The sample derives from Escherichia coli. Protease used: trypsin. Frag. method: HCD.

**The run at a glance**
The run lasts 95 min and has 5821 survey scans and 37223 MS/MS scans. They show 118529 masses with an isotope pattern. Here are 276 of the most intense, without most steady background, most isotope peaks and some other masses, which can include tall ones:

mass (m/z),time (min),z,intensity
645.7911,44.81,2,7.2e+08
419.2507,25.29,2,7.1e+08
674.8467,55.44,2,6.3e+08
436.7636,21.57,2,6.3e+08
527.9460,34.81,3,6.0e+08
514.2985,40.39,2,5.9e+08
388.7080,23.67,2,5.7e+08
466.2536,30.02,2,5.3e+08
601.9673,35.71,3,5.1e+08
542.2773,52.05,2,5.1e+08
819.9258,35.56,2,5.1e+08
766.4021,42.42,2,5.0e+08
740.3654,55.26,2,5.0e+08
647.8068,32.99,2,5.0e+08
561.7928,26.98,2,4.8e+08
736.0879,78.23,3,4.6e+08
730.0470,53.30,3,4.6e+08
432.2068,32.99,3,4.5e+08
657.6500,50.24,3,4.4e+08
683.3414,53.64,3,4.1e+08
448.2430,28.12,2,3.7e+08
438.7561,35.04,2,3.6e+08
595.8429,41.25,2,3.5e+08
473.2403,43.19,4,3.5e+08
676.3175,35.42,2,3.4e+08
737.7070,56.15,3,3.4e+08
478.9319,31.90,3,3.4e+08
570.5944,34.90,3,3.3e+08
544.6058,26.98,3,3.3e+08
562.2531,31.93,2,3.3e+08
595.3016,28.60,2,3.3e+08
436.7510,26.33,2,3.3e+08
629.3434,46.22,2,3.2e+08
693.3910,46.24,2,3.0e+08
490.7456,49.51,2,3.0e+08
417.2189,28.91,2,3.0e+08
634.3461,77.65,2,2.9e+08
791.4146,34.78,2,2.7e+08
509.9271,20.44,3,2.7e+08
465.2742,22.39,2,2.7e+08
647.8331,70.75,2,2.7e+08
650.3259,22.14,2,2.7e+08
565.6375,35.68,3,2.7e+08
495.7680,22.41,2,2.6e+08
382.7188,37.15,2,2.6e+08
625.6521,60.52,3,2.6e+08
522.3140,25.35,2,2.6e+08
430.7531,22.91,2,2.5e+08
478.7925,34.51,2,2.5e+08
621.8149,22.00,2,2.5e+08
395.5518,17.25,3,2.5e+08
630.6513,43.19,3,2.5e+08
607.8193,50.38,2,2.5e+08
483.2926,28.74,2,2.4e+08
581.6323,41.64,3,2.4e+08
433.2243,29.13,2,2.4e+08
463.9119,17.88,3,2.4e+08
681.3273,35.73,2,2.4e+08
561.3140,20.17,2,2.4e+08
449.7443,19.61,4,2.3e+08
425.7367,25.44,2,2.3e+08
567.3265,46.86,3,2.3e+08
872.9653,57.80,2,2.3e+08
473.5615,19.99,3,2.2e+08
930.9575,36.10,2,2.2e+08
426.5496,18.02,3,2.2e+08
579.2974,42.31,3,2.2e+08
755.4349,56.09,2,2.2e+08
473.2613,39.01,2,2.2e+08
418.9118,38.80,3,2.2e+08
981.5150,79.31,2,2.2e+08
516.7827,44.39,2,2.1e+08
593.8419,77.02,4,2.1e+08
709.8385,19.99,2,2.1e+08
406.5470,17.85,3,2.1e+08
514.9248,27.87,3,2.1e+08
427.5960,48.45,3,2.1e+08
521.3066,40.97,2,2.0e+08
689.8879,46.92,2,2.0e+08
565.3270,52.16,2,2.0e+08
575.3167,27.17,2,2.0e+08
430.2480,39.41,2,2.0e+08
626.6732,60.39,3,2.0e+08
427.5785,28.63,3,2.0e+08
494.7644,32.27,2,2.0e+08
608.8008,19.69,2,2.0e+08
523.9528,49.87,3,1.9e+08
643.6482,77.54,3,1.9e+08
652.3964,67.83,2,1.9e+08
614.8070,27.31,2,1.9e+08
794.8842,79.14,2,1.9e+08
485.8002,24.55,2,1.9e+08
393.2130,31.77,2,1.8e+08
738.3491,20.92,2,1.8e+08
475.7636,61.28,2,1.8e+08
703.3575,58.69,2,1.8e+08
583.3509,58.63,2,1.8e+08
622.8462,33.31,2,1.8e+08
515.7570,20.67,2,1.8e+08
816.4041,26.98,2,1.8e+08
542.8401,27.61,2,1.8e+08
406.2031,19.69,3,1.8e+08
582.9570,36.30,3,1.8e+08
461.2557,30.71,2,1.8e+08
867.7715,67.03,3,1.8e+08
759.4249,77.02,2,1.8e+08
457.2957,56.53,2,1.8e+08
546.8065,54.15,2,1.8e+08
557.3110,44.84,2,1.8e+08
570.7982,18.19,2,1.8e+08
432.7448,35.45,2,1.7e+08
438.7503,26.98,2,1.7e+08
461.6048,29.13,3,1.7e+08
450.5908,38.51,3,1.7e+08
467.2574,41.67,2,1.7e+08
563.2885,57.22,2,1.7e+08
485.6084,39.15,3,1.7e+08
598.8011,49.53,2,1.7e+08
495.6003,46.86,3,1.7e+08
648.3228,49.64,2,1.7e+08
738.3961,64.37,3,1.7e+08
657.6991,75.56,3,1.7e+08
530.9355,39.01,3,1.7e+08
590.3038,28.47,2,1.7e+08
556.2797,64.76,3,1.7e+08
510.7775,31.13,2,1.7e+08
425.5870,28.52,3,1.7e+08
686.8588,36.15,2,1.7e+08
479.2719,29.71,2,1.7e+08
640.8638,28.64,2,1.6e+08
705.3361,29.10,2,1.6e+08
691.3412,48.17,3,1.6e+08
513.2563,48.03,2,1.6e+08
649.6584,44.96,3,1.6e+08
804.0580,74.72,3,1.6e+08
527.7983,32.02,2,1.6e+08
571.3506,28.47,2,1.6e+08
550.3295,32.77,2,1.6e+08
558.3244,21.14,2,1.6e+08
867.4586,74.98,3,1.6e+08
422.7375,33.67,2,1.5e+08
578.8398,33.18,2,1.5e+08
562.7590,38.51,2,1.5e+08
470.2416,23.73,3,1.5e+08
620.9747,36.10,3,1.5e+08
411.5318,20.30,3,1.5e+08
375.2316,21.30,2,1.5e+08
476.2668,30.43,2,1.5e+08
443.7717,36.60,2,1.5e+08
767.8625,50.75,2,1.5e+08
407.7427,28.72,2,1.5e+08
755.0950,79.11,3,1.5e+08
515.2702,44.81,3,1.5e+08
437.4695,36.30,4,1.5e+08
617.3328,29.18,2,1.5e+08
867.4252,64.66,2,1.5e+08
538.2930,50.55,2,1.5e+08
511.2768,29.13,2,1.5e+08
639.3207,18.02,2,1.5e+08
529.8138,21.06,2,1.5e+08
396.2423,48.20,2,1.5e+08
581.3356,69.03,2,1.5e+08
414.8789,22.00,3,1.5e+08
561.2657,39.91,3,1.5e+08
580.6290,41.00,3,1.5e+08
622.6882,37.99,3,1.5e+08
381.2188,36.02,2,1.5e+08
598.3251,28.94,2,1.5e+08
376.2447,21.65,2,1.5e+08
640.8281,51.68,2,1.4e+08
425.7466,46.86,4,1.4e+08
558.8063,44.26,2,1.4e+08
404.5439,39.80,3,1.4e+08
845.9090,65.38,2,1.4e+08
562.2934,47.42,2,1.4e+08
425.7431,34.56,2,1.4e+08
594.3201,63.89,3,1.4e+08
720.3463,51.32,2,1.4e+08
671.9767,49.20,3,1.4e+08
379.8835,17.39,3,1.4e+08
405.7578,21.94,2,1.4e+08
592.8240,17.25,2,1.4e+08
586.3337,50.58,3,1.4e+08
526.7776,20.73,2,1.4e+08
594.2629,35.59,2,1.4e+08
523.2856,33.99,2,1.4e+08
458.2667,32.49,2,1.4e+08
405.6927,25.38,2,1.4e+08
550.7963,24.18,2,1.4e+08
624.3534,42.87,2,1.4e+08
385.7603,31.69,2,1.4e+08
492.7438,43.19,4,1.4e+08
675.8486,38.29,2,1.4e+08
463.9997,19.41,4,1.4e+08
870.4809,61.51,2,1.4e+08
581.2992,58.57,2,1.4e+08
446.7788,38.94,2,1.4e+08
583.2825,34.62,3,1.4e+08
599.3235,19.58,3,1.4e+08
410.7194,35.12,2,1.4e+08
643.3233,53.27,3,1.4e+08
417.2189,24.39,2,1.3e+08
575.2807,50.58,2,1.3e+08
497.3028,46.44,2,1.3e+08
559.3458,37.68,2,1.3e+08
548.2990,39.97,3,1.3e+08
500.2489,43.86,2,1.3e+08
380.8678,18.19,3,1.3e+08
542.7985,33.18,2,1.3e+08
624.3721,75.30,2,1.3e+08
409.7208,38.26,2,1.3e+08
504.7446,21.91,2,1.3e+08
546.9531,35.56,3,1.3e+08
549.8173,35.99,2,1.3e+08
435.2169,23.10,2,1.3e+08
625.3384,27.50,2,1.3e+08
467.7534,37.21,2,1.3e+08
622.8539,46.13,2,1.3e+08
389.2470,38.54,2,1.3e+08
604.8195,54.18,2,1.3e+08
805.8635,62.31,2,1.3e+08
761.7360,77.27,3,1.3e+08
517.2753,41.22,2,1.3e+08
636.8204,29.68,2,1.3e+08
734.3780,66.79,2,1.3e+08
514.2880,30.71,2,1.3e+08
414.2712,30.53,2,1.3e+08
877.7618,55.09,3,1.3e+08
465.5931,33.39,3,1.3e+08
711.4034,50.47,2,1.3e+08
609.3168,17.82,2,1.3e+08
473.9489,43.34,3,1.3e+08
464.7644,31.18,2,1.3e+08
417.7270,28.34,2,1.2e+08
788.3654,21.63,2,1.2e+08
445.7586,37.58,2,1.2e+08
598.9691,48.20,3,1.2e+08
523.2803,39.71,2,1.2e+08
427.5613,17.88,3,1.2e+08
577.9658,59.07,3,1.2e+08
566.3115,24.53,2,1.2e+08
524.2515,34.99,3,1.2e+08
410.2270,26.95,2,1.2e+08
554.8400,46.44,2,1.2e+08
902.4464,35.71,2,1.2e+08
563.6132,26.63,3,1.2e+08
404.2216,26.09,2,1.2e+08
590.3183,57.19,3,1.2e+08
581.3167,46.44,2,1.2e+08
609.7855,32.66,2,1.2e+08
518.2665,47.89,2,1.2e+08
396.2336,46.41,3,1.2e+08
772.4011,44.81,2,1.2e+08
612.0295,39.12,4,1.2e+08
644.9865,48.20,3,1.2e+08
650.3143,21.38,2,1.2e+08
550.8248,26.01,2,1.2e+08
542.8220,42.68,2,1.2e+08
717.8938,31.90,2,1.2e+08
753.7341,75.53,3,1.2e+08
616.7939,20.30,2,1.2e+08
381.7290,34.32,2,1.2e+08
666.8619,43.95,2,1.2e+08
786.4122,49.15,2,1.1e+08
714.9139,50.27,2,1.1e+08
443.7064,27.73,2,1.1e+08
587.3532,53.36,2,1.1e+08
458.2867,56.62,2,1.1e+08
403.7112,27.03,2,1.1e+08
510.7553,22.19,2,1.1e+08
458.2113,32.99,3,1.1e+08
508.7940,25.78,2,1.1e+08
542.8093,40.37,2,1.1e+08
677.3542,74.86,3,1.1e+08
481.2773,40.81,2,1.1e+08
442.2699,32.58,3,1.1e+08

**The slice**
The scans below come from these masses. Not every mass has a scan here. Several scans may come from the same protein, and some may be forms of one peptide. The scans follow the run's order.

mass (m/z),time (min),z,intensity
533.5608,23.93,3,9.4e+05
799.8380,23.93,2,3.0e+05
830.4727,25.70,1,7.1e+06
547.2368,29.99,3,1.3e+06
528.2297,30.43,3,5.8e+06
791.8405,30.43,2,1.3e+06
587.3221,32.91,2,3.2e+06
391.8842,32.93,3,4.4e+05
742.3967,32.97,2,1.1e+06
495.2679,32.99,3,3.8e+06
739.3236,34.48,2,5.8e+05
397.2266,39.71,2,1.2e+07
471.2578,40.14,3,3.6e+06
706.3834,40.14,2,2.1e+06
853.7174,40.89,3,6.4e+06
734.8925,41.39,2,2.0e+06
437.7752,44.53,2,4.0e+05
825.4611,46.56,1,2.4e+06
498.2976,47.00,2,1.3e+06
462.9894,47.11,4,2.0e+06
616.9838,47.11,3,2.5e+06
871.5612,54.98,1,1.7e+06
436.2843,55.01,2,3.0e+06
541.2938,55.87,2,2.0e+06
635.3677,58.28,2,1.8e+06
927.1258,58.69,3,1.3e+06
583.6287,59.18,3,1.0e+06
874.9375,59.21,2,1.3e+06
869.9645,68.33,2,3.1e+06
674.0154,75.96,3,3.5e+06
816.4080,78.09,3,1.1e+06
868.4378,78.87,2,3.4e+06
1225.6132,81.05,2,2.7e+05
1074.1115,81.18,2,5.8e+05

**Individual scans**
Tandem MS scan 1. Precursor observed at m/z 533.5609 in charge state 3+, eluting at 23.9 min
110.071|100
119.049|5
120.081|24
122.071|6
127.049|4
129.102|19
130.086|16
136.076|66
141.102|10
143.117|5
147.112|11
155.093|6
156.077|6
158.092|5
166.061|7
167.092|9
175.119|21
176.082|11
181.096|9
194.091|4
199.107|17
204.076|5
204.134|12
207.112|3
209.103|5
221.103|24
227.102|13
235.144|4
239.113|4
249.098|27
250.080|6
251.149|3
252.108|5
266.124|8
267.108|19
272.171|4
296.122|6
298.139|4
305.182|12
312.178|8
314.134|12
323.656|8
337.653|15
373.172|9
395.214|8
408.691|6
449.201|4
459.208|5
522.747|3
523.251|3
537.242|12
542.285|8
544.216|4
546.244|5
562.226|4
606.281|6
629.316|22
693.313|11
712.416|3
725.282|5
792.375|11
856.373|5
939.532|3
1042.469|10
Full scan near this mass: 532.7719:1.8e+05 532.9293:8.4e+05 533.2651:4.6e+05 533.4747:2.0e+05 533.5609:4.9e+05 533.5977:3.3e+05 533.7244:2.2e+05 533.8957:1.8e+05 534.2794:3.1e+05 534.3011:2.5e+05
Assignments: {"y1 +R": 175.119, "y2 +H": 312.178, "y4 +FM(ox)": 606.281, "y5 +S": 693.313, "y6 +Y": 856.373, "b2 +EH": 267.108, "y1-17": 158.092, "y3-64": 395.214, "y4-64": 542.285, "y5-64": 629.316, "y6-64": 792.375, "y8-64": 1042.469, "b2-18": 249.098, "b5-18": 562.226, "b6-18": 725.282, "a2": 239.113, "int PE-28": 199.107, "int PE": 227.102, "int PES-18": 296.122, "int PES": 314.134, "H immonium": 110.071, "F immonium": 120.081, "Y immonium": 136.076}
Best match: EHPESYYSFM(ox)HR (secure, 99%)

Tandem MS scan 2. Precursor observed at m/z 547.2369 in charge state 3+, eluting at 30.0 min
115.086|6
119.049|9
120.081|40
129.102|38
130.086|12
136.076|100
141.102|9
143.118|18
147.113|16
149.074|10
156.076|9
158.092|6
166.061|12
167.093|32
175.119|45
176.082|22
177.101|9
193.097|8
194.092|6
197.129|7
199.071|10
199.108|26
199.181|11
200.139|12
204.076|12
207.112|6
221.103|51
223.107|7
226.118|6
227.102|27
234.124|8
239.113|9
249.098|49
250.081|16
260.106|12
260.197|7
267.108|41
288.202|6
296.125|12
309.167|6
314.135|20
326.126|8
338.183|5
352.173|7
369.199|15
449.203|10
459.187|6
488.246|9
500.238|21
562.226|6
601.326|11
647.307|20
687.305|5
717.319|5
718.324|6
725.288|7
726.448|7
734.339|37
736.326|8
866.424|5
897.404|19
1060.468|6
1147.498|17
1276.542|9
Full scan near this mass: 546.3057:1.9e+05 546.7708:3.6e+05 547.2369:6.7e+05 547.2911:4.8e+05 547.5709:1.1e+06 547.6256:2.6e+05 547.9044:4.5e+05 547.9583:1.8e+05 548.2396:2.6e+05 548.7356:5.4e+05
Relative to scan 1, this peptide measures about 41.03 Da heavier. The peaks in common include scan 1's b2 and y1. Shifted by that mass: that scan's y4 to 647.307, y5 to 734.339, y6 to 897.404.
Assignments: {"y1 +R": 175.119, "y2 +H(cam)": 369.199, "y3 +M": 500.238, "y4 +F": 647.307, "y5 +S": 734.339, "y6 +Y": 897.404, "y6^2": 449.203, "y7 +Y": 1060.468, "y8 +S": 1147.498, "y9 +E": 1276.542, "y10^2 +P": 687.305, "b2 +EH": 267.108, "y1-17": 158.092, "y2-17": 352.173, "y5-17": 717.319, "b2-18": 249.098, "b5-18": 562.226, "b6-18": 725.288, "a2": 239.113, "int PE-28": 199.108, "int PE": 227.102, "int PES-18": 296.125, "int PES": 314.135, "int MH(cam)": 326.126, "F immonium": 120.081, "Y immonium": 136.076}
Best match: EHPESYYSFMH(cam)R (probable, 90%)

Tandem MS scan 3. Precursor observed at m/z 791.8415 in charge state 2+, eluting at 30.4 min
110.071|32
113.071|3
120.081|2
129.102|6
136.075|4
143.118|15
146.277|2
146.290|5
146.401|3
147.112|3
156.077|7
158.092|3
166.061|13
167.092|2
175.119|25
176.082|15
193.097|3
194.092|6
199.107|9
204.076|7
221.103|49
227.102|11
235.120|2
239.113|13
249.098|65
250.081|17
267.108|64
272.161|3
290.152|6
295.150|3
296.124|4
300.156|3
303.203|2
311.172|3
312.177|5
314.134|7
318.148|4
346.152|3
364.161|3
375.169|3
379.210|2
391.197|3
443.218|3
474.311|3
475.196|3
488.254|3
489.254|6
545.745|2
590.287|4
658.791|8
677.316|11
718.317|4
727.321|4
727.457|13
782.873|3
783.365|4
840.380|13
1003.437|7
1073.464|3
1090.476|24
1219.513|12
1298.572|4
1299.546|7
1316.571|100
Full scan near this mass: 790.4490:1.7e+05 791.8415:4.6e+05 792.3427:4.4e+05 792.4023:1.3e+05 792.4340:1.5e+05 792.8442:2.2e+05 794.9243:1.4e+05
Relative to scan 2, the neutral mass is about 57.02 Da lighter. Recurring here: that scan's b2 and y1. Shifted by that mass: scan 2's y2 to 312.177, y3 to 443.218, y4 to 590.287, y5 to 677.316, y6 to 840.380.
Assignments: {"y1 +R": 175.119, "y2 +H": 312.177, "y3 +M": 443.218, "y4 +F": 590.287, "y5 +S": 677.316, "y6 +Y": 840.380, "y7 +Y": 1003.437, "y8 +S": 1090.476, "y8^2": 545.745, "y9 +E": 1219.513, "y10 +P": 1316.571, "y10^2": 658.791, "y11^2 +H": 727.321, "b2 +EH": 267.108, "b3 +P": 364.161, "y1-17": 158.092, "y2-17": 295.150, "y10-18": 1298.572, "y10-17": 1299.546, "y11-18^2": 718.317, "b2-18": 249.098, "b3-18": 346.152, "b4-18": 475.196, "a2": 239.113, "int PE-28": 199.107, "int PE": 227.102, "int HP": 235.120, "int PES-18": 296.124, "int PES": 314.134, "H immonium": 110.071, "F immonium": 120.081, "Y immonium": 136.075}
Best match: EHPESYYSFMHR (secure, 99%)

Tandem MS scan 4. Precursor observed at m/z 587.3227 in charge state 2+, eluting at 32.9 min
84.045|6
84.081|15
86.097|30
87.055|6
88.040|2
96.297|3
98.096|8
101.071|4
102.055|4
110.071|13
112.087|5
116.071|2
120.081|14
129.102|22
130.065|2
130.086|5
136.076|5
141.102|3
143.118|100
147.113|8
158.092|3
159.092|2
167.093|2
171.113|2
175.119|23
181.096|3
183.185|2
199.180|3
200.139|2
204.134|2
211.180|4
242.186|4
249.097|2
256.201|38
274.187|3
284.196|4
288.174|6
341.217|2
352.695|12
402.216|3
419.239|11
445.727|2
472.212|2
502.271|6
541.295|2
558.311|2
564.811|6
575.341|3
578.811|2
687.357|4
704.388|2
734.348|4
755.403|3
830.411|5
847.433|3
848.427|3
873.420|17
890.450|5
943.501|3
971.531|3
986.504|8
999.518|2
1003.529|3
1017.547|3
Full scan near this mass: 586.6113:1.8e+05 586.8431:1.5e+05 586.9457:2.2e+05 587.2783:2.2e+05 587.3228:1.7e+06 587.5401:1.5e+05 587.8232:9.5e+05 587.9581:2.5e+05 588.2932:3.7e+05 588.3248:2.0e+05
Assignments: {"y1 +R": 175.119, "y3 +PF": 419.239, "y4 +R": 575.341, "y4^2": 288.174, "y5 +E": 704.388, "y5^2": 352.695, "y7 +GE": 890.450, "y7^2": 445.727, "y8 +L": 1003.529, "y8^2": 502.271, "b1 +(cam)-L": 171.113, "b2 +L": 284.196, "b3 +G": 341.217, "b6 +EER": 755.403, "b8 +PF": 999.518, "y1-17": 158.092, "y3-17": 402.216, "y4-17": 558.311, "y5-17": 687.357, "y7-17": 873.420, "y8-17": 986.504, "a1": 143.118, "a2": 256.201, "a8": 971.531, "precursor-17^2": 578.811, "int GEER": 472.212, "E-18 immonium": 84.045, "L/I immonium": 86.097, "E immonium": 102.055, "R-17 immonium": 112.087, "F immonium": 120.081}
Best match: (cam)-LLGEERPFR (probable, 85%)

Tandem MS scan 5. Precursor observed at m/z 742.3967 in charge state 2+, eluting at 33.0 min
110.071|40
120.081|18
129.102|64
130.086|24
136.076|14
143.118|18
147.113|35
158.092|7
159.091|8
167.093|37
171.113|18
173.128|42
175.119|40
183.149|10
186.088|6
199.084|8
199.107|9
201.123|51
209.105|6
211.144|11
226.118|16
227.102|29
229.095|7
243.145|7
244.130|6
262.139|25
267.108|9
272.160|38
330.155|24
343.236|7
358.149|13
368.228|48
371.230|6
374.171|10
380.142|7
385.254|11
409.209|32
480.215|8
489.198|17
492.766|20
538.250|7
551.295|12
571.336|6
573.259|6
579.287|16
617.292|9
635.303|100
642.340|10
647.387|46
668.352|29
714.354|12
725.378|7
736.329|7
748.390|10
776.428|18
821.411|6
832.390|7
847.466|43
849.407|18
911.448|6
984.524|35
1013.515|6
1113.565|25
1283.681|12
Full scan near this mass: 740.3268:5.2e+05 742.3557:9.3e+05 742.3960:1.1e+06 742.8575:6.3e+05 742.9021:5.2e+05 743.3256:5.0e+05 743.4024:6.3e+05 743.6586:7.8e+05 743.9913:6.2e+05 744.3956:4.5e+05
Assignments: {"y1 +R": 175.119, "y5": 647.387, "y6 +E": 776.428, "y7 +A": 847.466, "y8 +H": 984.524, "y8^2": 492.766, "y9 +E": 1113.565, "y11 +AV": 1283.681, "y11^2": 642.340, "b2 +TV": 201.123, "b3 +A": 272.160, "b4 +V": 371.230, "y1-17": 158.092, "a2": 173.128, "a4": 343.236, "H immonium": 110.071, "Y immonium": 136.076}
Best match: TVAVEHAEPVYLR (secure, 99%)
Likely co-fragmented peptide: KNNSEYIPEFDK (2+, m/z 742.36): y1 147.113, b2 243.145, y2 262.139, y3 409.209, y4 538.250, b5 573.259, y5 635.303, b6 736.329, y6 748.390, b7 849.407, y7 911.448

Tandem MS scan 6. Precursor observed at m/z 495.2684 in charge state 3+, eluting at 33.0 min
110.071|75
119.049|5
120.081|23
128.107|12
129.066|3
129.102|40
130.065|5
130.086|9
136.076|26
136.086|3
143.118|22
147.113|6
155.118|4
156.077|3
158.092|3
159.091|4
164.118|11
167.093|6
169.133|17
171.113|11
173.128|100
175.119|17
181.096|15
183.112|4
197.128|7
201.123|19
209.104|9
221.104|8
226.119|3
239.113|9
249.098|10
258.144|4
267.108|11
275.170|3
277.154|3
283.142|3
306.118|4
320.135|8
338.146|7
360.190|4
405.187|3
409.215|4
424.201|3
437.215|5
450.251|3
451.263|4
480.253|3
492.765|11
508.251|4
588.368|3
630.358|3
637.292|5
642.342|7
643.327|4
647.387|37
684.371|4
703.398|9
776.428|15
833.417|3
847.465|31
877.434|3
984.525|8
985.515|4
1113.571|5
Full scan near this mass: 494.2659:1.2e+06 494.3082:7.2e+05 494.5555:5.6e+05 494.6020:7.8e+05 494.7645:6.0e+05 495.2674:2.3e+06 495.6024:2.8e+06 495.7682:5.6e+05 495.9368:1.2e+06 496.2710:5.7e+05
Same neutral mass as scan 5, in a different charge state and at about the same time. Shared peaks include scan 5's y1, y5, y6, y7, y8, y8^2, y9 and y11^2.
Assignments: {"y1 +R": 175.119, "y3 +YL": 451.263, "y5 +PV": 647.387, "y6 +E": 776.428, "y7 +A": 847.465, "y8 +H": 984.525, "y8^2": 492.765, "y9 +E": 1113.571, "y11^2 +AV": 642.342, "b2 +TV": 201.123, "y1-17": 158.092, "y5-17": 630.358, "b2-18": 183.112, "a2": 173.128, "int VA-28": 143.118, "int PV-28": 169.133, "int VA": 171.113, "int PV": 197.128, "int HA": 209.104, "int EH-28": 239.113, "int EH-18": 249.098, "int EH": 267.108, "int YL": 277.154, "int EHA-18": 320.135, "int EHA": 338.146, "int PVY": 360.190, "int AVEH": 437.215, "H immonium": 110.071, "Y immonium": 136.076}
Best match: TVAVEHAEPVYLR (secure, 99%)

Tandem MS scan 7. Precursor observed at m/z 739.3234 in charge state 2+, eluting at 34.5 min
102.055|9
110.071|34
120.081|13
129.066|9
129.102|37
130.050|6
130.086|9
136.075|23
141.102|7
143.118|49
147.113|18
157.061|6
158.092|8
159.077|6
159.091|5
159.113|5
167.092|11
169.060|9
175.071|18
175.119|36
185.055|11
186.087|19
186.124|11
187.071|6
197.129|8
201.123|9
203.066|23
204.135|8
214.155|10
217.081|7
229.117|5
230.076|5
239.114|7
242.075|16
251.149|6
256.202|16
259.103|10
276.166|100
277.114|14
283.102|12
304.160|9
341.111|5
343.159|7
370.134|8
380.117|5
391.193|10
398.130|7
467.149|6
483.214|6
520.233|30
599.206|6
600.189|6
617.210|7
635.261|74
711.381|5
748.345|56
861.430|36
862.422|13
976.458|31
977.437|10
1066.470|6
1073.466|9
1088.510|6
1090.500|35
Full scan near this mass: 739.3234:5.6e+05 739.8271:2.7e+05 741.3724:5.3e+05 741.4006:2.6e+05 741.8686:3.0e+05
Assignments: {"y1 +R": 175.119, "y2 +T": 276.166, "y3 +D": 391.193, "y4 +E": 520.233, "y5 +D": 635.261, "y6 +I": 748.345, "y7 +L": 861.430, "y8 +D": 976.458, "y9 +N": 1090.500, "b2 +DS": 203.066, "b6": 617.210, "y1-17": 158.092, "y9-17": 1073.466, "b2-18": 185.055, "b3-18": 242.075, "b4-18": 370.134, "b6-18": 599.206, "b6-17": 600.189, "a2": 175.071, "int GQ": 186.087, "int DL-28": 201.123, "int DT": 217.081, "int DL": 229.117, "int ND": 230.076, "int NDL": 343.159, "E immonium": 102.055}
Best match: DSGQNDLIDEDTR (secure, 99%)

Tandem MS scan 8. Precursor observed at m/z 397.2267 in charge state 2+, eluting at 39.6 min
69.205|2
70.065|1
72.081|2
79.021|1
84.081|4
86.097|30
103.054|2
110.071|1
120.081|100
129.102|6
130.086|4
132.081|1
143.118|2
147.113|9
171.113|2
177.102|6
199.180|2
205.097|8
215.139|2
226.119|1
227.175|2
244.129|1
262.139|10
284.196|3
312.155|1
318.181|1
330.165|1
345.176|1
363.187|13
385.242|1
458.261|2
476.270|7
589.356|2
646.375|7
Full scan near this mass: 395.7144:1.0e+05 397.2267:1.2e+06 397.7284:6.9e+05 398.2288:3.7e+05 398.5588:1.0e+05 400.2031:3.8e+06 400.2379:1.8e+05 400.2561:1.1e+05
Assignments: {"y1 +K": 147.113, "y2 +D": 262.139, "y3 +T": 363.187, "y4 +L": 476.270, "y5 +L": 589.356, "y6 +G": 646.375, "b2 +FG": 205.097, "b3 +L": 318.181, "y1-18": 129.102, "y1-17": 130.086, "y2-18": 244.129, "y3-18": 345.176, "y4-18": 458.261, "a2": 177.102, "int GL-28": 143.118, "int GL": 171.113, "int LL-28": 199.180, "int LT": 215.139, "int LL": 227.175, "int GLL": 284.196, "int LTD-18": 312.155, "int LTD": 330.165, "int GLLT": 385.242, "K-17 immonium": 84.081, "L/I immonium": 86.097, "F immonium": 120.081}
Best match: FGLLTDK (secure, 99%)

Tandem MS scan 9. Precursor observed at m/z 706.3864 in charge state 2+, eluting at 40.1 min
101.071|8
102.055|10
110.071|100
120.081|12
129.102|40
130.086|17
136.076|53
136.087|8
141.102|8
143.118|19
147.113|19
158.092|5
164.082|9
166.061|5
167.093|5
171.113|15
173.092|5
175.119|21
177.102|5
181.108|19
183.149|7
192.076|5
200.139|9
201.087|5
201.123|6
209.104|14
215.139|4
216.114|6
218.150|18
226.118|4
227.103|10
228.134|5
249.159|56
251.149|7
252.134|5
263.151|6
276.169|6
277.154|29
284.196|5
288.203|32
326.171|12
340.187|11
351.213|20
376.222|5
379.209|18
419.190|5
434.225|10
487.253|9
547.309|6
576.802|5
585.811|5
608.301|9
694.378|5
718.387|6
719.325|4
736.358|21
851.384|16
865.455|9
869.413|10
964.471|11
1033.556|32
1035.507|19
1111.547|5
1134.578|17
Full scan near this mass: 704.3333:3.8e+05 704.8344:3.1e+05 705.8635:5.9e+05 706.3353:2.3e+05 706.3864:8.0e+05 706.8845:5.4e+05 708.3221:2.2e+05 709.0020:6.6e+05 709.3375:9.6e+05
Assignments: {"y1 +K": 147.113, "y2 +A": 218.150, "y4 +SE": 434.225, "y5 +L": 547.309, "y6 +F": 694.378, "y9 +PEL": 1033.556, "y10^2 +H": 585.811, "b2 +AV": 171.113, "b4 +AH": 379.209, "b7 +PEL": 718.387, "b8 +F": 865.455, "y1-18": 129.102, "y1-17": 130.086, "y2-18": 200.139, "y2-17": 201.123, "y10-18^2": 576.802, "a2": 143.118, "a4": 351.213, "int PEL": 340.187, "int PELF": 487.253, "E immonium": 102.055, "H immonium": 110.071, "F immonium": 120.081}
Best match: AVAHPELFLSEAK (secure, 99%)
Likely co-fragmented peptide: YIVALDQGTTSSR (2+, m/z 705.86): y1 175.119, b2 277.154, b3 376.222, y6 608.301, y7 736.358, y8 851.384, y9 964.471, y10 1035.507, y11 1134.578

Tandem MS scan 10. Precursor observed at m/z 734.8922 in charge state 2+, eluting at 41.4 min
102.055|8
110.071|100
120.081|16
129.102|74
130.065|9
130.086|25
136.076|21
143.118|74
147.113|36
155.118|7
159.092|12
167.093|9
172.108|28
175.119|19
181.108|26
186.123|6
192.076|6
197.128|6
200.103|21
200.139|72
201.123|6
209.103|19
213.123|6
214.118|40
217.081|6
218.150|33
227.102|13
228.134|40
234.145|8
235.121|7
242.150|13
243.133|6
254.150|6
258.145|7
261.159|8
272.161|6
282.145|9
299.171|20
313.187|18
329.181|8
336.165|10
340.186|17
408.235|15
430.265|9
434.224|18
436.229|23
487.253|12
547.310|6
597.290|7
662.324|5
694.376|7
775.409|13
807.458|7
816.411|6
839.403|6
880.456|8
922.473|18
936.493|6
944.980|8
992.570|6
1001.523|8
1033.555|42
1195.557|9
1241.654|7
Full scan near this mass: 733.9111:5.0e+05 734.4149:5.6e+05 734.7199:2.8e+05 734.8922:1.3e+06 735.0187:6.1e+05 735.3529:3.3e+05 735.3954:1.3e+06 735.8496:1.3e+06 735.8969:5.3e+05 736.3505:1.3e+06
Relative to scan 9, this peptide measures about 57.01 Da heavier. The peaks in common include scan 9's y1, y2, y4, y5, y6 and y9. Shifted by that mass: that scan's b4 to 436.229, b7 to 775.409, b8 to 922.473.
Assignments: {"y1 +K": 147.113, "y2 +A": 218.150, "y4 +SE": 434.224, "y5 +L": 547.310, "y6 +F": 694.376, "y7 +L": 807.458, "y9 +PE": 1033.555, "y11 +AH": 1241.654, "b2 +(cam)-AV": 228.134, "b3 +A": 299.171, "b4 +H": 436.229, "b6 +PE": 662.324, "b7 +L": 775.409, "b8 +F": 922.473, "y1-18": 129.102, "y1-17": 130.086, "y2-17": 201.123, "y3-18": 329.181, "a2": 200.139, "a4": 408.235, "int AH-28": 181.108, "int AH": 209.103, "int SE": 217.081, "int PE": 227.102, "int HP": 235.121, "int EL": 243.133, "int LF": 261.159, "int PEL": 340.186, "int PELF": 487.253, "E immonium": 102.055, "H immonium": 110.071, "F immonium": 120.081}
Best match: (cam)-AVAHPELFLSEAK (favoured, 75%)

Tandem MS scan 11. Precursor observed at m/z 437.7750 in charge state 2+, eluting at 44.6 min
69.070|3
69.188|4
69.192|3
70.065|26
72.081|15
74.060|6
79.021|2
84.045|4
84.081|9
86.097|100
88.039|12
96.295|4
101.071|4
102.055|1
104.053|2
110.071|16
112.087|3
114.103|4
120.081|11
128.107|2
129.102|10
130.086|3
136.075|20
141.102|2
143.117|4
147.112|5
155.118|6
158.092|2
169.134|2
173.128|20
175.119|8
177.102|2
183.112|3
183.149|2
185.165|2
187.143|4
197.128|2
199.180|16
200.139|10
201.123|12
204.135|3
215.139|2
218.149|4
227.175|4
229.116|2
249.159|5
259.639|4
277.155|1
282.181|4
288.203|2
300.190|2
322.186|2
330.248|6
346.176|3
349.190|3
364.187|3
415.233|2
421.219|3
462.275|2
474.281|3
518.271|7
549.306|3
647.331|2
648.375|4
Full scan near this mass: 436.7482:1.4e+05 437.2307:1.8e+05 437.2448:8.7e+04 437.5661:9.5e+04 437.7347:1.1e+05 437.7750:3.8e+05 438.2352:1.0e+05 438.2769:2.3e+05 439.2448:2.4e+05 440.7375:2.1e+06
Assignments: {"y1 +K": 147.112, "y2 +A": 218.149, "y3 +M": 349.190, "y4 +L": 462.275, "y5 +S": 549.306, "y6 +V": 648.375, "b2 +II": 227.175, "y1-18": 129.102, "y1-17": 130.086, "y2-18": 200.139, "y2-17": 201.123, "a2": 199.180, "int IVS-18": 282.181, "int IVS": 300.190, "V immonium": 72.081, "K-17 immonium": 84.081, "L/I immonium": 86.097, "M immonium": 104.053}
Best match: IIVSLMAK (secure, 99%)

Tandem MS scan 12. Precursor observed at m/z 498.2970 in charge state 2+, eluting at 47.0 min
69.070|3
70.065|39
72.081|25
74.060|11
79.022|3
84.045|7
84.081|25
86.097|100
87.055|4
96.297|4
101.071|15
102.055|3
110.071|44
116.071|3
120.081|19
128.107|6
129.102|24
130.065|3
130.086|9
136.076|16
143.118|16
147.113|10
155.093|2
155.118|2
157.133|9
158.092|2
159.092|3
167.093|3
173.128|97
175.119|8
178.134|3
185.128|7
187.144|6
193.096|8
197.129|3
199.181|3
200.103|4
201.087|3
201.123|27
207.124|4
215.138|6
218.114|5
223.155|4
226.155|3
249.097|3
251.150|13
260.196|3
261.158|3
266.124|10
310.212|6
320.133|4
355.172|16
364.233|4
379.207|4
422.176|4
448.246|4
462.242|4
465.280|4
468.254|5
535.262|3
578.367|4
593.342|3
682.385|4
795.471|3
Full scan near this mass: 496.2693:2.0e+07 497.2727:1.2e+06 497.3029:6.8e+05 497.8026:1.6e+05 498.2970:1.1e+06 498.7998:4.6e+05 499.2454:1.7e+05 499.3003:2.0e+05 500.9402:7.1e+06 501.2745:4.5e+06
Assignments: {"y2 +QA": 218.114, "y3 +H": 355.172, "y4 +L": 468.254, "y6 +TI": 682.385, "y7 +L": 795.471, "b2 +TV": 201.123, "y2-18": 200.103, "y2-17": 201.087, "a1": 74.060, "a2": 173.128, "int LT-28": 187.144, "int LT-18": 197.129, "int LT": 215.138, "int LH-28": 223.155, "int LH": 251.150, "int HQ": 266.124, "int ILH": 364.233, "int LHQ": 379.207, "int TILH": 465.280, "V immonium": 72.081, "Q-17 immonium": 84.045, "L/I immonium": 86.097, "Q immonium": 101.071, "H immonium": 110.071}
Best match: TVLTILHQA (secure, 99%)

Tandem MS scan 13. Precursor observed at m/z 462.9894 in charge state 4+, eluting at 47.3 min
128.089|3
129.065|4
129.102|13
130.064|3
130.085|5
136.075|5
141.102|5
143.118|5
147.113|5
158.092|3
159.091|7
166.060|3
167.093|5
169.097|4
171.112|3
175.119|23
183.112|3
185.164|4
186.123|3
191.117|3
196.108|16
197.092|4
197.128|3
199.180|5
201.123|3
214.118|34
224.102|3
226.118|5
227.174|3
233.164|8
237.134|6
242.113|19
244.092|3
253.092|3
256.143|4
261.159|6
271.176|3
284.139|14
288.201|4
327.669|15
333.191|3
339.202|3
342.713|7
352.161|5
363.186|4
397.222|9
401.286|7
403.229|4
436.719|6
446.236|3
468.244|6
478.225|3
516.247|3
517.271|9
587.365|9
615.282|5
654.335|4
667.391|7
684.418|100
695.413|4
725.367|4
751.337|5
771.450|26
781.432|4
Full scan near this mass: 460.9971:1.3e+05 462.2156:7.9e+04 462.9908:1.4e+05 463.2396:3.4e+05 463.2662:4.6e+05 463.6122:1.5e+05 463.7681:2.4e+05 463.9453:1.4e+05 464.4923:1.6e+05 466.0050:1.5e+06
Assignments: {"y1 +R": 175.119, "y3 +LD": 403.229, "y4 +N": 517.271, "y5 +H": 654.335, "y5^2": 327.669, "y6 +A": 725.367, "y6^2": 363.186, "y7^2 +F": 436.719, "b2 +VH": 237.134, "b3 +D": 352.161, "b7": 751.337, "y1-17": 158.092}
Best match: VHDLDGNLIFAHNLDR (secure, 99%)

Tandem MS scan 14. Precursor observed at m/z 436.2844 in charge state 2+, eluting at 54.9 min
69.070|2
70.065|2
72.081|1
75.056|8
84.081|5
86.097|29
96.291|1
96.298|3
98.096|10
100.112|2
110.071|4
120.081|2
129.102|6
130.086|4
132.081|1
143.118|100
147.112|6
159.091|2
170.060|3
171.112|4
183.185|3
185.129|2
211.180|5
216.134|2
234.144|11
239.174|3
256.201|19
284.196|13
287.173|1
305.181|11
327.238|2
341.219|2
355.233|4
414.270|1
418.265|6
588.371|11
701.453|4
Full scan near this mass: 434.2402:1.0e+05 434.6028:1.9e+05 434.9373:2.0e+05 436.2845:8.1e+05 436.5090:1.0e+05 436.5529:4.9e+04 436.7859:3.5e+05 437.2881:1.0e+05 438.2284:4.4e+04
Assignments: {"y1 +K": 147.112, "y2 +S": 234.144, "y3 +A": 305.181, "y4 +L": 418.265, "y6 +GI": 588.371, "y7 +L": 701.453, "b1 +(cam)-I": 171.112, "b2 +L": 284.196, "b3 +G": 341.219, "y1-18": 129.102, "y1-17": 130.086, "y2-18": 216.134, "y3-18": 287.173, "a1": 143.118, "a2": 256.201, "int LA": 185.129, "int GILA": 355.233, "K-17 immonium": 84.081, "L/I immonium": 86.097}
Best match: (cam)-ILGILASK (probable, 90%)

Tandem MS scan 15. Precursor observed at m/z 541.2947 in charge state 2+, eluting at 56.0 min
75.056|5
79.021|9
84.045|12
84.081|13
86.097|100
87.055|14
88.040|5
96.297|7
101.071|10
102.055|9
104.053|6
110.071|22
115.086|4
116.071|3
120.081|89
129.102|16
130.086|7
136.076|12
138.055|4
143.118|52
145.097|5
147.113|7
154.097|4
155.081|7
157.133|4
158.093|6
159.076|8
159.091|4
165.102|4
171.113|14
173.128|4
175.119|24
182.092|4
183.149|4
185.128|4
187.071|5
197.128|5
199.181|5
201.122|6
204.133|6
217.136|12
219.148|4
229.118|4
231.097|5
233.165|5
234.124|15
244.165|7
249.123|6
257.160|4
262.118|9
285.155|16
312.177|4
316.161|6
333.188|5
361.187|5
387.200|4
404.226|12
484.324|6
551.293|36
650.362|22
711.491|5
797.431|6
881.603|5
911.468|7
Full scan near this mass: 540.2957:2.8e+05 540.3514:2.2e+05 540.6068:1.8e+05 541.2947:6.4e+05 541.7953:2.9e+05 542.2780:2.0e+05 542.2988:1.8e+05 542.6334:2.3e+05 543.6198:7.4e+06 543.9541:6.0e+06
Assignments: {"y1 +R": 175.119, "y3 +TG": 333.188, "y4 +A": 404.226, "y5 +F": 551.293, "y6 +V": 650.362, "y7 +F": 797.431, "y8 +N": 911.468, "b2 +GI": 171.113, "b3 +N": 285.155, "y1-17": 158.093, "y3-17": 316.161, "y4-17": 387.200, "a2": 143.118, "a3": 257.160, "int TG": 159.076, "int NF-28": 234.124, "int NF": 262.118, "int NFV": 361.187, "L/I immonium": 86.097, "N immonium": 87.055, "F immonium": 120.081}
Best match: GINFVFATGR (secure, 99%)

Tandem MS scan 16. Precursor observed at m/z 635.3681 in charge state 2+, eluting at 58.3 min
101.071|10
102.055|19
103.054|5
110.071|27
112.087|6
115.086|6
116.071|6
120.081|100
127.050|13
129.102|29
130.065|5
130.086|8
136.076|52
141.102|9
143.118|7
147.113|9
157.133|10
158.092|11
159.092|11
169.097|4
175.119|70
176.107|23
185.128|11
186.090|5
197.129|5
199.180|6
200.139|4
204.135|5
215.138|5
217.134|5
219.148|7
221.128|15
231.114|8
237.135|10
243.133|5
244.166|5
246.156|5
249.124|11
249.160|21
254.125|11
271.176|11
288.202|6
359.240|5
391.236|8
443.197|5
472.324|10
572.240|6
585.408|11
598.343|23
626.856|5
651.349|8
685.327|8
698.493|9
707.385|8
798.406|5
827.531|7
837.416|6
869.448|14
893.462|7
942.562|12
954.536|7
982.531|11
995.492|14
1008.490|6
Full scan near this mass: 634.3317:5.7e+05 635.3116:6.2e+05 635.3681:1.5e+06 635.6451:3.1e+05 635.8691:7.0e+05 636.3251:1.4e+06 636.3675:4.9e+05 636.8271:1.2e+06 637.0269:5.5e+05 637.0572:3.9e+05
Assignments: {"y1 +R": 175.119, "y2 +I": 288.202, "y4 +AL": 472.324, "y5 +L": 585.408, "y6 +L": 698.493, "y7 +E": 827.531, "y8 +D": 942.562, "b3 +(cam)-NRD": 443.197, "b4 +E": 572.240, "b5 +L": 685.327, "b6 +L": 798.406, "b7 +A": 869.448, "b8 +L": 982.531, "y1-17": 158.092, "y2-17": 271.176, "a8": 954.536, "precursor-17^2": 626.856, "E immonium": 102.055, "R-17 immonium": 112.087}
Best match: (cam)-NRDELLALIR (favoured, 65%)

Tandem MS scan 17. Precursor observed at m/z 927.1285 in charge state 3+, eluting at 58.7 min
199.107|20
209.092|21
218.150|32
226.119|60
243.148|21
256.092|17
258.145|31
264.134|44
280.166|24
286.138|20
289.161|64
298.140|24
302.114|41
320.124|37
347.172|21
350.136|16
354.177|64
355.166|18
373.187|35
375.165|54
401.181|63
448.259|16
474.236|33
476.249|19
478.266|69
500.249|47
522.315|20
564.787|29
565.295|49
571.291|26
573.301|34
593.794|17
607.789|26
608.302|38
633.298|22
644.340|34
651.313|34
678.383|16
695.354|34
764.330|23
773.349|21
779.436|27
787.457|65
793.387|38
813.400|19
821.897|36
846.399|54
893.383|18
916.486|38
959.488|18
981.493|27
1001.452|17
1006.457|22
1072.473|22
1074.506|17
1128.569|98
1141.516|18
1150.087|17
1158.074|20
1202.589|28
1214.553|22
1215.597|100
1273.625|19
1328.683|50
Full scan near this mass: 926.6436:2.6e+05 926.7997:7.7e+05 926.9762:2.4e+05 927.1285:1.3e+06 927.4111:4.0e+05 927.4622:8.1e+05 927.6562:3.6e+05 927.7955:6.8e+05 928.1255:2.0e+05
Assignments: {"y2 +AK": 218.150, "y4 +PY": 478.266, "y5 +S": 565.295, "y6 +L": 678.383, "y7 +T": 779.436, "y8 +H": 916.486, "y10 +PD": 1128.569, "y10^2": 564.787, "y11 +S": 1215.597, "y11^2": 608.302, "y12 +L": 1328.683, "y22^2": 1150.087, "int VAS": 258.145, "int LDG": 286.138, "int PDHTLS": 651.313}
Best match: (ac)-M(ox)YQVVASDLDGTLLSPDHTLSPYAK (probable, 90%)

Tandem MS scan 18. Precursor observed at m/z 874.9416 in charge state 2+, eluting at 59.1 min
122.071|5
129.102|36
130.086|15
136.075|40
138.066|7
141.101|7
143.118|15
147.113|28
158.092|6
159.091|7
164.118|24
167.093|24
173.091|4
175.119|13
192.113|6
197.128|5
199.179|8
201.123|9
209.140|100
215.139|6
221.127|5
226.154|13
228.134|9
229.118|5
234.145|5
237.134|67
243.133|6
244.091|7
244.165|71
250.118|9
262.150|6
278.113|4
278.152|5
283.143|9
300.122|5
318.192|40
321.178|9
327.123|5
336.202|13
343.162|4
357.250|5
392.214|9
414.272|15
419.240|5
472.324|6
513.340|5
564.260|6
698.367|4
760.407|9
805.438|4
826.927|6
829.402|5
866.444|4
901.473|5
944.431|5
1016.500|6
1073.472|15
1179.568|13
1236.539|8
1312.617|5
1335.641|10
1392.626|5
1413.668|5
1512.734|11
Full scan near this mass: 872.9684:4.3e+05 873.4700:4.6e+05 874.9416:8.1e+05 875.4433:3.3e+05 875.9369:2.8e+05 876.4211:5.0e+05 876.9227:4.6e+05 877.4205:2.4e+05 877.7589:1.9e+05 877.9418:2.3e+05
Assignments: {"y1 +K": 147.113, "y2 +P": 244.165, "y3 +L": 357.250, "y4 +G": 414.272, "y5 +V": 513.340, "y7 +EY": 805.438, "y11": 1312.617, "y12 +T": 1413.668, "y13 +V": 1512.734, "b2 +HV": 237.134, "b3 +V": 336.202, "b6 +TFN": 698.367, "b7 +M": 829.402, "b8 +D": 944.431, "b9 +E": 1073.472, "b10 +Y": 1236.539, "b12 +VG": 1392.626, "y1-18": 129.102, "y1-17": 130.086, "y2-18": 226.154, "b3-18": 318.192, "b4-18": 419.240, "a2": 209.140, "int VT": 201.123, "Y immonium": 136.075}
Best match: HVVTFNMDEYVGLPK (secure, 99%)

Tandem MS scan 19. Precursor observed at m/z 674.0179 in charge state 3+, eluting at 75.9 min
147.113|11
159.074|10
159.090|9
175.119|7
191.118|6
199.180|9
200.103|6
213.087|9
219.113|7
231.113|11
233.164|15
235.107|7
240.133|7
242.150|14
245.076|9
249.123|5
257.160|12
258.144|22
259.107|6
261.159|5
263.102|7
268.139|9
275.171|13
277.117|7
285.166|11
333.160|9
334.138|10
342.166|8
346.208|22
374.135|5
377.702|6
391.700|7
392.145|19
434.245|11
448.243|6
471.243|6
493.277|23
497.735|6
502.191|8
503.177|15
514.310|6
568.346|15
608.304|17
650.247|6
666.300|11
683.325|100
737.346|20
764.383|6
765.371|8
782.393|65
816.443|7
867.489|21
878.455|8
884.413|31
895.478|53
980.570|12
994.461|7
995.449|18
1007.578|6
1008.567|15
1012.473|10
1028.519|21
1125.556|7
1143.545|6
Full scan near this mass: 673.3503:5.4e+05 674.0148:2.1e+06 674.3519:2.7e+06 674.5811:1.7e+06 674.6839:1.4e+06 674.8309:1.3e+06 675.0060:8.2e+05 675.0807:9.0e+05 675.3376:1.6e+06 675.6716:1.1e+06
Assignments: {"y1 +K": 147.113, "y2 +Q": 275.171, "y3 +A": 346.208, "y4 +F": 493.277, "y5 +D": 608.304, "y6 +E": 737.346, "y7 +F": 884.413, "y8 +Q": 1012.473, "y9 +L": 1125.556, "b2 +QR": 285.166, "b3 +W": 471.243, "b5 +PD": 683.325, "b5^2": 342.166, "b6 +V": 782.393, "b6^2": 391.700, "b7 +L": 895.478, "b7^2": 448.243, "b8 +L": 1008.567, "b12^2": 764.383, "y2-18": 257.160, "y2-17": 258.144, "y8-18": 994.461, "y8-17": 995.449, "y8-18^2": 497.735, "b2-17": 268.139, "b5-17": 666.300, "b5-18^2": 333.160, "b6-17": 765.371, "b7-17": 878.455, "a8": 980.570, "int FA-28": 191.118, "int AQ": 200.103, "int PD": 213.087, "int FA": 219.113, "int DF-28": 235.107, "int LQ": 242.150, "int ED": 245.076, "int FE-28": 249.123, "int FE-18": 259.107, "int DF": 263.102, "int FE": 277.117, "int DFA": 334.138, "int FED-18": 374.135, "int FED": 392.145, "W immonium": 159.090}
Best match: QRWPDVLLQFEDFAQK (secure, 99%)

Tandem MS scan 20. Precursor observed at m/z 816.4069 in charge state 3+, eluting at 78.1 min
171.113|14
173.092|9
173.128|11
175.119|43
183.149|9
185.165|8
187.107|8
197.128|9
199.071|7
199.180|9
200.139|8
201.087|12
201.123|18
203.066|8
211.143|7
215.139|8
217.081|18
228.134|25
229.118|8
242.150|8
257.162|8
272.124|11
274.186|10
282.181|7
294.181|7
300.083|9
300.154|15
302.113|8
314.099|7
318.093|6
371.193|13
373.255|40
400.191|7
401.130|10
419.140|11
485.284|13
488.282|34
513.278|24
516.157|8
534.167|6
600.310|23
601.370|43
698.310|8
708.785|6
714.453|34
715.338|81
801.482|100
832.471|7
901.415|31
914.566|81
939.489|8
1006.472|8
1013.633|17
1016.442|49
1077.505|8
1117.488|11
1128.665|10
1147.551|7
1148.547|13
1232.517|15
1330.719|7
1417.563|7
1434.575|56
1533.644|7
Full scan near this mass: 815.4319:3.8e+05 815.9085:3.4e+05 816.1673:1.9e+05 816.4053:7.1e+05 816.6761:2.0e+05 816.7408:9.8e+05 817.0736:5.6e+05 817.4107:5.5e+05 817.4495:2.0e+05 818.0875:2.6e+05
Assignments: {"y1 +R": 175.119, "y2 +V": 274.186, "y3 +V": 373.255, "y4 +D": 488.282, "y5 +L": 601.370, "y6 +L": 714.453, "y7 +S": 801.482, "y8 +L": 914.566, "y9 +V": 1013.633, "y10 +D": 1128.665, "y12 +DS": 1330.719, "b3 +REN": 400.191, "b4 +L": 513.278, "b5 +S": 600.310, "b6 +D": 715.338, "b7 +W": 901.415, "b8 +D": 1016.442, "b9 +T": 1117.488, "b10 +D": 1232.517, "b12 +SD": 1434.575, "b13 +V": 1533.644, "y2-17": 257.162, "b6-17": 698.310, "b12-18^2": 708.785, "a4": 485.284, "int LS-28": 173.128, "int DT-18": 199.071, "int NL-28": 200.139, "int LS": 201.123, "int SD": 203.066, "int DT": 217.081, "int NL": 228.134, "int LD": 229.118, "int DSD-18": 300.083, "int DW": 302.113, "int DSD": 318.093, "int DTDS": 419.140}
Best match: RENLSDWDTDSDVLSLLDVVR (secure, 99%)

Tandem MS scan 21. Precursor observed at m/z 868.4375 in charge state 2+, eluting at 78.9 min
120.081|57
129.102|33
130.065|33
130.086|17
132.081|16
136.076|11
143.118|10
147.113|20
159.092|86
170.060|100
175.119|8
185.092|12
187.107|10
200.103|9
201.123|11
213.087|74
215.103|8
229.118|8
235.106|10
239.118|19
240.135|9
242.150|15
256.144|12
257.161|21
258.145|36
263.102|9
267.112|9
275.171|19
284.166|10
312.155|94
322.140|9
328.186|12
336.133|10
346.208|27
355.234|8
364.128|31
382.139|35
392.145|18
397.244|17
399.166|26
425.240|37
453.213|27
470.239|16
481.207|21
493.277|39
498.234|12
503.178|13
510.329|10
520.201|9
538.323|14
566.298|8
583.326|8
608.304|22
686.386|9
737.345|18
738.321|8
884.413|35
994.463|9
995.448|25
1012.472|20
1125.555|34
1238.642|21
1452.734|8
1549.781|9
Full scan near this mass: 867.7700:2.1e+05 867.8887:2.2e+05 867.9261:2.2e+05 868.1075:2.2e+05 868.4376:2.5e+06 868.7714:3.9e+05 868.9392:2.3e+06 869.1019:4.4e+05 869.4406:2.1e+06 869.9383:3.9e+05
Relative to scan 19, the neutral mass is about 284.17 Da lighter. Recurring here: scan 19's y2, y3, y4, y5, y6, y7, y8 and y9. Shifted by that mass: that scan's b6 to 498.234 (b4 here).
Assignments: {"y1 +K": 147.113, "y2 +Q": 275.171, "y3 +A": 346.208, "y4 +F": 493.277, "y5 +D": 608.304, "y6 +E": 737.345, "y7 +F": 884.413, "y8 +Q": 1012.472, "y9 +L": 1125.555, "y10 +L": 1238.642, "y12 +DV": 1452.734, "y13 +P": 1549.781, "b3 +WPD": 399.166, "b4 +V": 498.234, "y1-18": 129.102, "y1-17": 130.086, "y2-18": 257.161, "y2-17": 258.145, "y8-18": 994.463, "y8-17": 995.448, "a2": 256.144, "a4": 470.239, "int PDV": 312.155, "int DVL": 328.186, "int LLQ": 355.234, "int FED": 392.145, "int PDVL": 425.240, "int QFED": 520.201, "int PDVLL": 538.323, "F immonium": 120.081, "W immonium": 159.092}
Best match: WPDVLLQFEDFAQK (secure, 99%)

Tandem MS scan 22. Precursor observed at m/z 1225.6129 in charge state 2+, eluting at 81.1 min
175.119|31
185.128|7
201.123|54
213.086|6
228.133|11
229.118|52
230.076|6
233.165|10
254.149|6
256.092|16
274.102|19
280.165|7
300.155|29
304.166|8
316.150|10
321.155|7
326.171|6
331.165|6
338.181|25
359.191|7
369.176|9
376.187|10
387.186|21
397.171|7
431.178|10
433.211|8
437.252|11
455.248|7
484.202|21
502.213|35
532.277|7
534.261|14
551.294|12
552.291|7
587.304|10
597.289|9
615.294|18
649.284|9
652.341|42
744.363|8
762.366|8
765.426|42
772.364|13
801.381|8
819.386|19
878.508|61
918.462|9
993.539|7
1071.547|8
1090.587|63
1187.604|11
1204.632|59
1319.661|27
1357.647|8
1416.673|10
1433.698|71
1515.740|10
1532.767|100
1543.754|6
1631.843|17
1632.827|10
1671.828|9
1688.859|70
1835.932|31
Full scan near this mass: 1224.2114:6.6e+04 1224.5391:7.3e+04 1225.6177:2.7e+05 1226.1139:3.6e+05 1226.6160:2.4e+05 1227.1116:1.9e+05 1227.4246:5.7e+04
Assignments: {"y1 +R": 175.119, "y2 +Y": 338.181, "y3 +V": 437.252, "y4 +N": 551.294, "y5 +T": 652.341, "y6 +I": 765.426, "y7 +I": 878.508, "y8 +D": 993.539, "y9 +P": 1090.587, "y10 +N": 1204.632, "y11 +D": 1319.661, "y12 +N": 1433.698, "y13 +V": 1532.767, "y14 +V": 1631.843, "y15 +G": 1688.859, "y16 +F": 1835.932, "b2 +DI": 229.118, "b3 +A": 300.155, "b4 +S": 387.186, "b5 +D": 502.213, "b6 +L": 615.294, "b7 +F": 762.366, "b8 +G": 819.386, "b9 +V": 918.462, "y2-17": 321.155, "y4-17": 534.261, "y10-17": 1187.604, "y12-17": 1416.673, "y13-17": 1515.740, "y15-17": 1671.828, "b4-18": 369.176, "b5-18": 484.202, "b6-18": 597.289, "b7-18": 744.363, "b8-18": 801.381, "a2": 201.123, "a4": 359.191, "a6": 587.304, "int IA": 185.128, "int PD": 213.086, "int ND": 230.076, "int ASD-18": 256.092, "int ASD": 274.102, "int FGV": 304.166, "int SDL": 316.150, "int PDI": 326.171, "int DLF": 376.187, "int DLFG": 433.211}
Best match: DIASDLFGVVNDNPDIITNVYR (secure, 99%)

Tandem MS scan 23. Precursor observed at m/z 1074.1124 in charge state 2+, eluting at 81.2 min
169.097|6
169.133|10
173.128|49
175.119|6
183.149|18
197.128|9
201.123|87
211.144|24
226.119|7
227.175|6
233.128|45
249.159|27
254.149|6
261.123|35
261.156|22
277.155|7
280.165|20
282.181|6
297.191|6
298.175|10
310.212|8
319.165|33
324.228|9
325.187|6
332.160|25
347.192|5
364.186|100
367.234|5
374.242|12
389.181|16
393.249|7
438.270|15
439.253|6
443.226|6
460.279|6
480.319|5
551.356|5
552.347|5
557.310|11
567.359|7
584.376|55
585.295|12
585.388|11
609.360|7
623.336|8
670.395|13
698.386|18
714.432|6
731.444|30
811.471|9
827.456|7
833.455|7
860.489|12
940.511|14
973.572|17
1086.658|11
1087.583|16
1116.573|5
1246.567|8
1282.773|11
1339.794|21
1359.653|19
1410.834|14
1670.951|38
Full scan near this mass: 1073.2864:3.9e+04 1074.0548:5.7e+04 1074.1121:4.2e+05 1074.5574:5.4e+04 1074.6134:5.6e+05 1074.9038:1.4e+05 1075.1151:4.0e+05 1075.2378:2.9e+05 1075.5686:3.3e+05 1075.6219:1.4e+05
Assignments: {"y2 +NK": 261.156, "y3 +L": 374.242, "y5 +PL": 584.376, "y6 +F": 731.444, "y7 +E": 860.489, "y8 +L": 973.572, "y9 +L": 1086.658, "y11 +PV": 1282.773, "y12 +G": 1339.794, "y12^2": 670.395, "y13 +A": 1410.834, "y15 +PY": 1670.951, "b2 +SL": 201.123, "b3 +Y": 364.186, "a2": 173.128, "int PV-28": 169.133, "int IP-28": 183.149, "int PV": 197.128, "int IP": 211.144, "int AGP": 226.119, "int LL": 227.175, "int PY-28": 233.128, "int LY-28": 249.159, "int GPV": 254.149, "int PY": 261.123, "int LY": 277.155, "int PVL": 310.212, "int PLL": 324.228, "int AGPV": 325.187, "int PYA": 332.160, "int GPVL": 367.234, "int PYAG": 389.181, "int PLLN": 438.270}
Best match: SLYIPYAGPVLLEFPLLNK (secure, 99%)

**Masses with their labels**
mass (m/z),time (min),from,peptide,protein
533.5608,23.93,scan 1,EHPESYYSFM(ox)HR,nagB
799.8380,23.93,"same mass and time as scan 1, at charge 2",EHPESYYSFM(ox)HR,nagB
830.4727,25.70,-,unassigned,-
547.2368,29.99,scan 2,EHPESYYSFMH(cam)R,nagB
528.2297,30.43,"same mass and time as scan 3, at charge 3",EHPESYYSFMHR,nagB
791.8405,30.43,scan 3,EHPESYYSFMHR,nagB
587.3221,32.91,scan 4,(cam)-LLGEERPFR,minD
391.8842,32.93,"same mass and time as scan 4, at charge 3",(cam)-LLGEERPFR,minD
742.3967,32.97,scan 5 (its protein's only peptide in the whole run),TVAVEHAEPVYLR,tsaB (rests on one peptide)
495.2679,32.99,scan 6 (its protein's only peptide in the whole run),TVAVEHAEPVYLR,tsaB (rests on one peptide)
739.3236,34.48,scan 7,DSGQNDLIDEDTR,corC
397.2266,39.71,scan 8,FGLLTDK,maeA
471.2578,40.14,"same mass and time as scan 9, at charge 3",AVAHPELFLSEAK,fruA
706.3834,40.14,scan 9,AVAHPELFLSEAK,fruA
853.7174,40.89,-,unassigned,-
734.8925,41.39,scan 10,(cam)-AVAHPELFLSEAK (uncertain),"fruA, if the peptide is right"
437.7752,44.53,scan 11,IIVSLMAK,aroD
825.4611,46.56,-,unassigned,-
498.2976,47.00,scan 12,TVLTILHQA,aroD
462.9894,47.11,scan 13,VHDLDGNLIFAHNLDR,yigL
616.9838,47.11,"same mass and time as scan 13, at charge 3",VHDLDGNLIFAHNLDR,yigL
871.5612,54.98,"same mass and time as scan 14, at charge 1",(cam)-ILGILASK,minD
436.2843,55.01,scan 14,(cam)-ILGILASK,minD
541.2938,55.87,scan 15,GINFVFATGR,yigL
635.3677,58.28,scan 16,(cam)-NRDELLALIR (uncertain),"corC, if the peptide is right"
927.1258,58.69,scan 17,(ac)-M(ox)YQVVASDLDGTLLSPDHTLSPYAK,yigL
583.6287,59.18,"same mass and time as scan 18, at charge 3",HVVTFNMDEYVGLPK,nagB
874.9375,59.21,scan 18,HVVTFNMDEYVGLPK,nagB
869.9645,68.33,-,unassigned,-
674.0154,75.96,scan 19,QRWPDVLLQFEDFAQK,maeA
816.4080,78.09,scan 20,RENLSDWDTDSDVLSLLDVVR,maeA
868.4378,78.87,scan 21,WPDVLLQFEDFAQK,maeA
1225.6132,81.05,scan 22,DIASDLFGVVNDNPDIITNVYR,yigL
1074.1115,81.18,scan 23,SLYIPYAGPVLLEFPLLNK,maeA

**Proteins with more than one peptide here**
- Scans 1, 2, 3 and 18: 2 peptides of Glucosamine-6-phosphate deaminase (nagB, P0A760). These scans cover residues 65-91 of its 266 residues.
- Scans 4 and 14: 2 peptides of Septum site-determining protein MinD (minD, P0AEZ5). These scans cover residues 156-163 and 246-254 of its 270 residues.
- Scans 8, 19, 20, 21 and 23: 5 peptides of NAD-dependent malic enzyme (maeA, P26616). These scans cover residues 10-28, 236-251, 338-344 and 359-379 of its 565 residues.
- Scans 11 and 12: 2 peptides of 3-dehydroquinate dehydratase (aroD, Q8X5X7). These scans cover residues 18-25 and 244-252 of its 252 residues.
- Scans 13, 15, 17 and 22: 4 peptides of Pyridoxal phosphate phosphatase YigL (yigL, Q8X8L6). These scans cover residues 1-25, 35-44 and 70-107 of its 266 residues.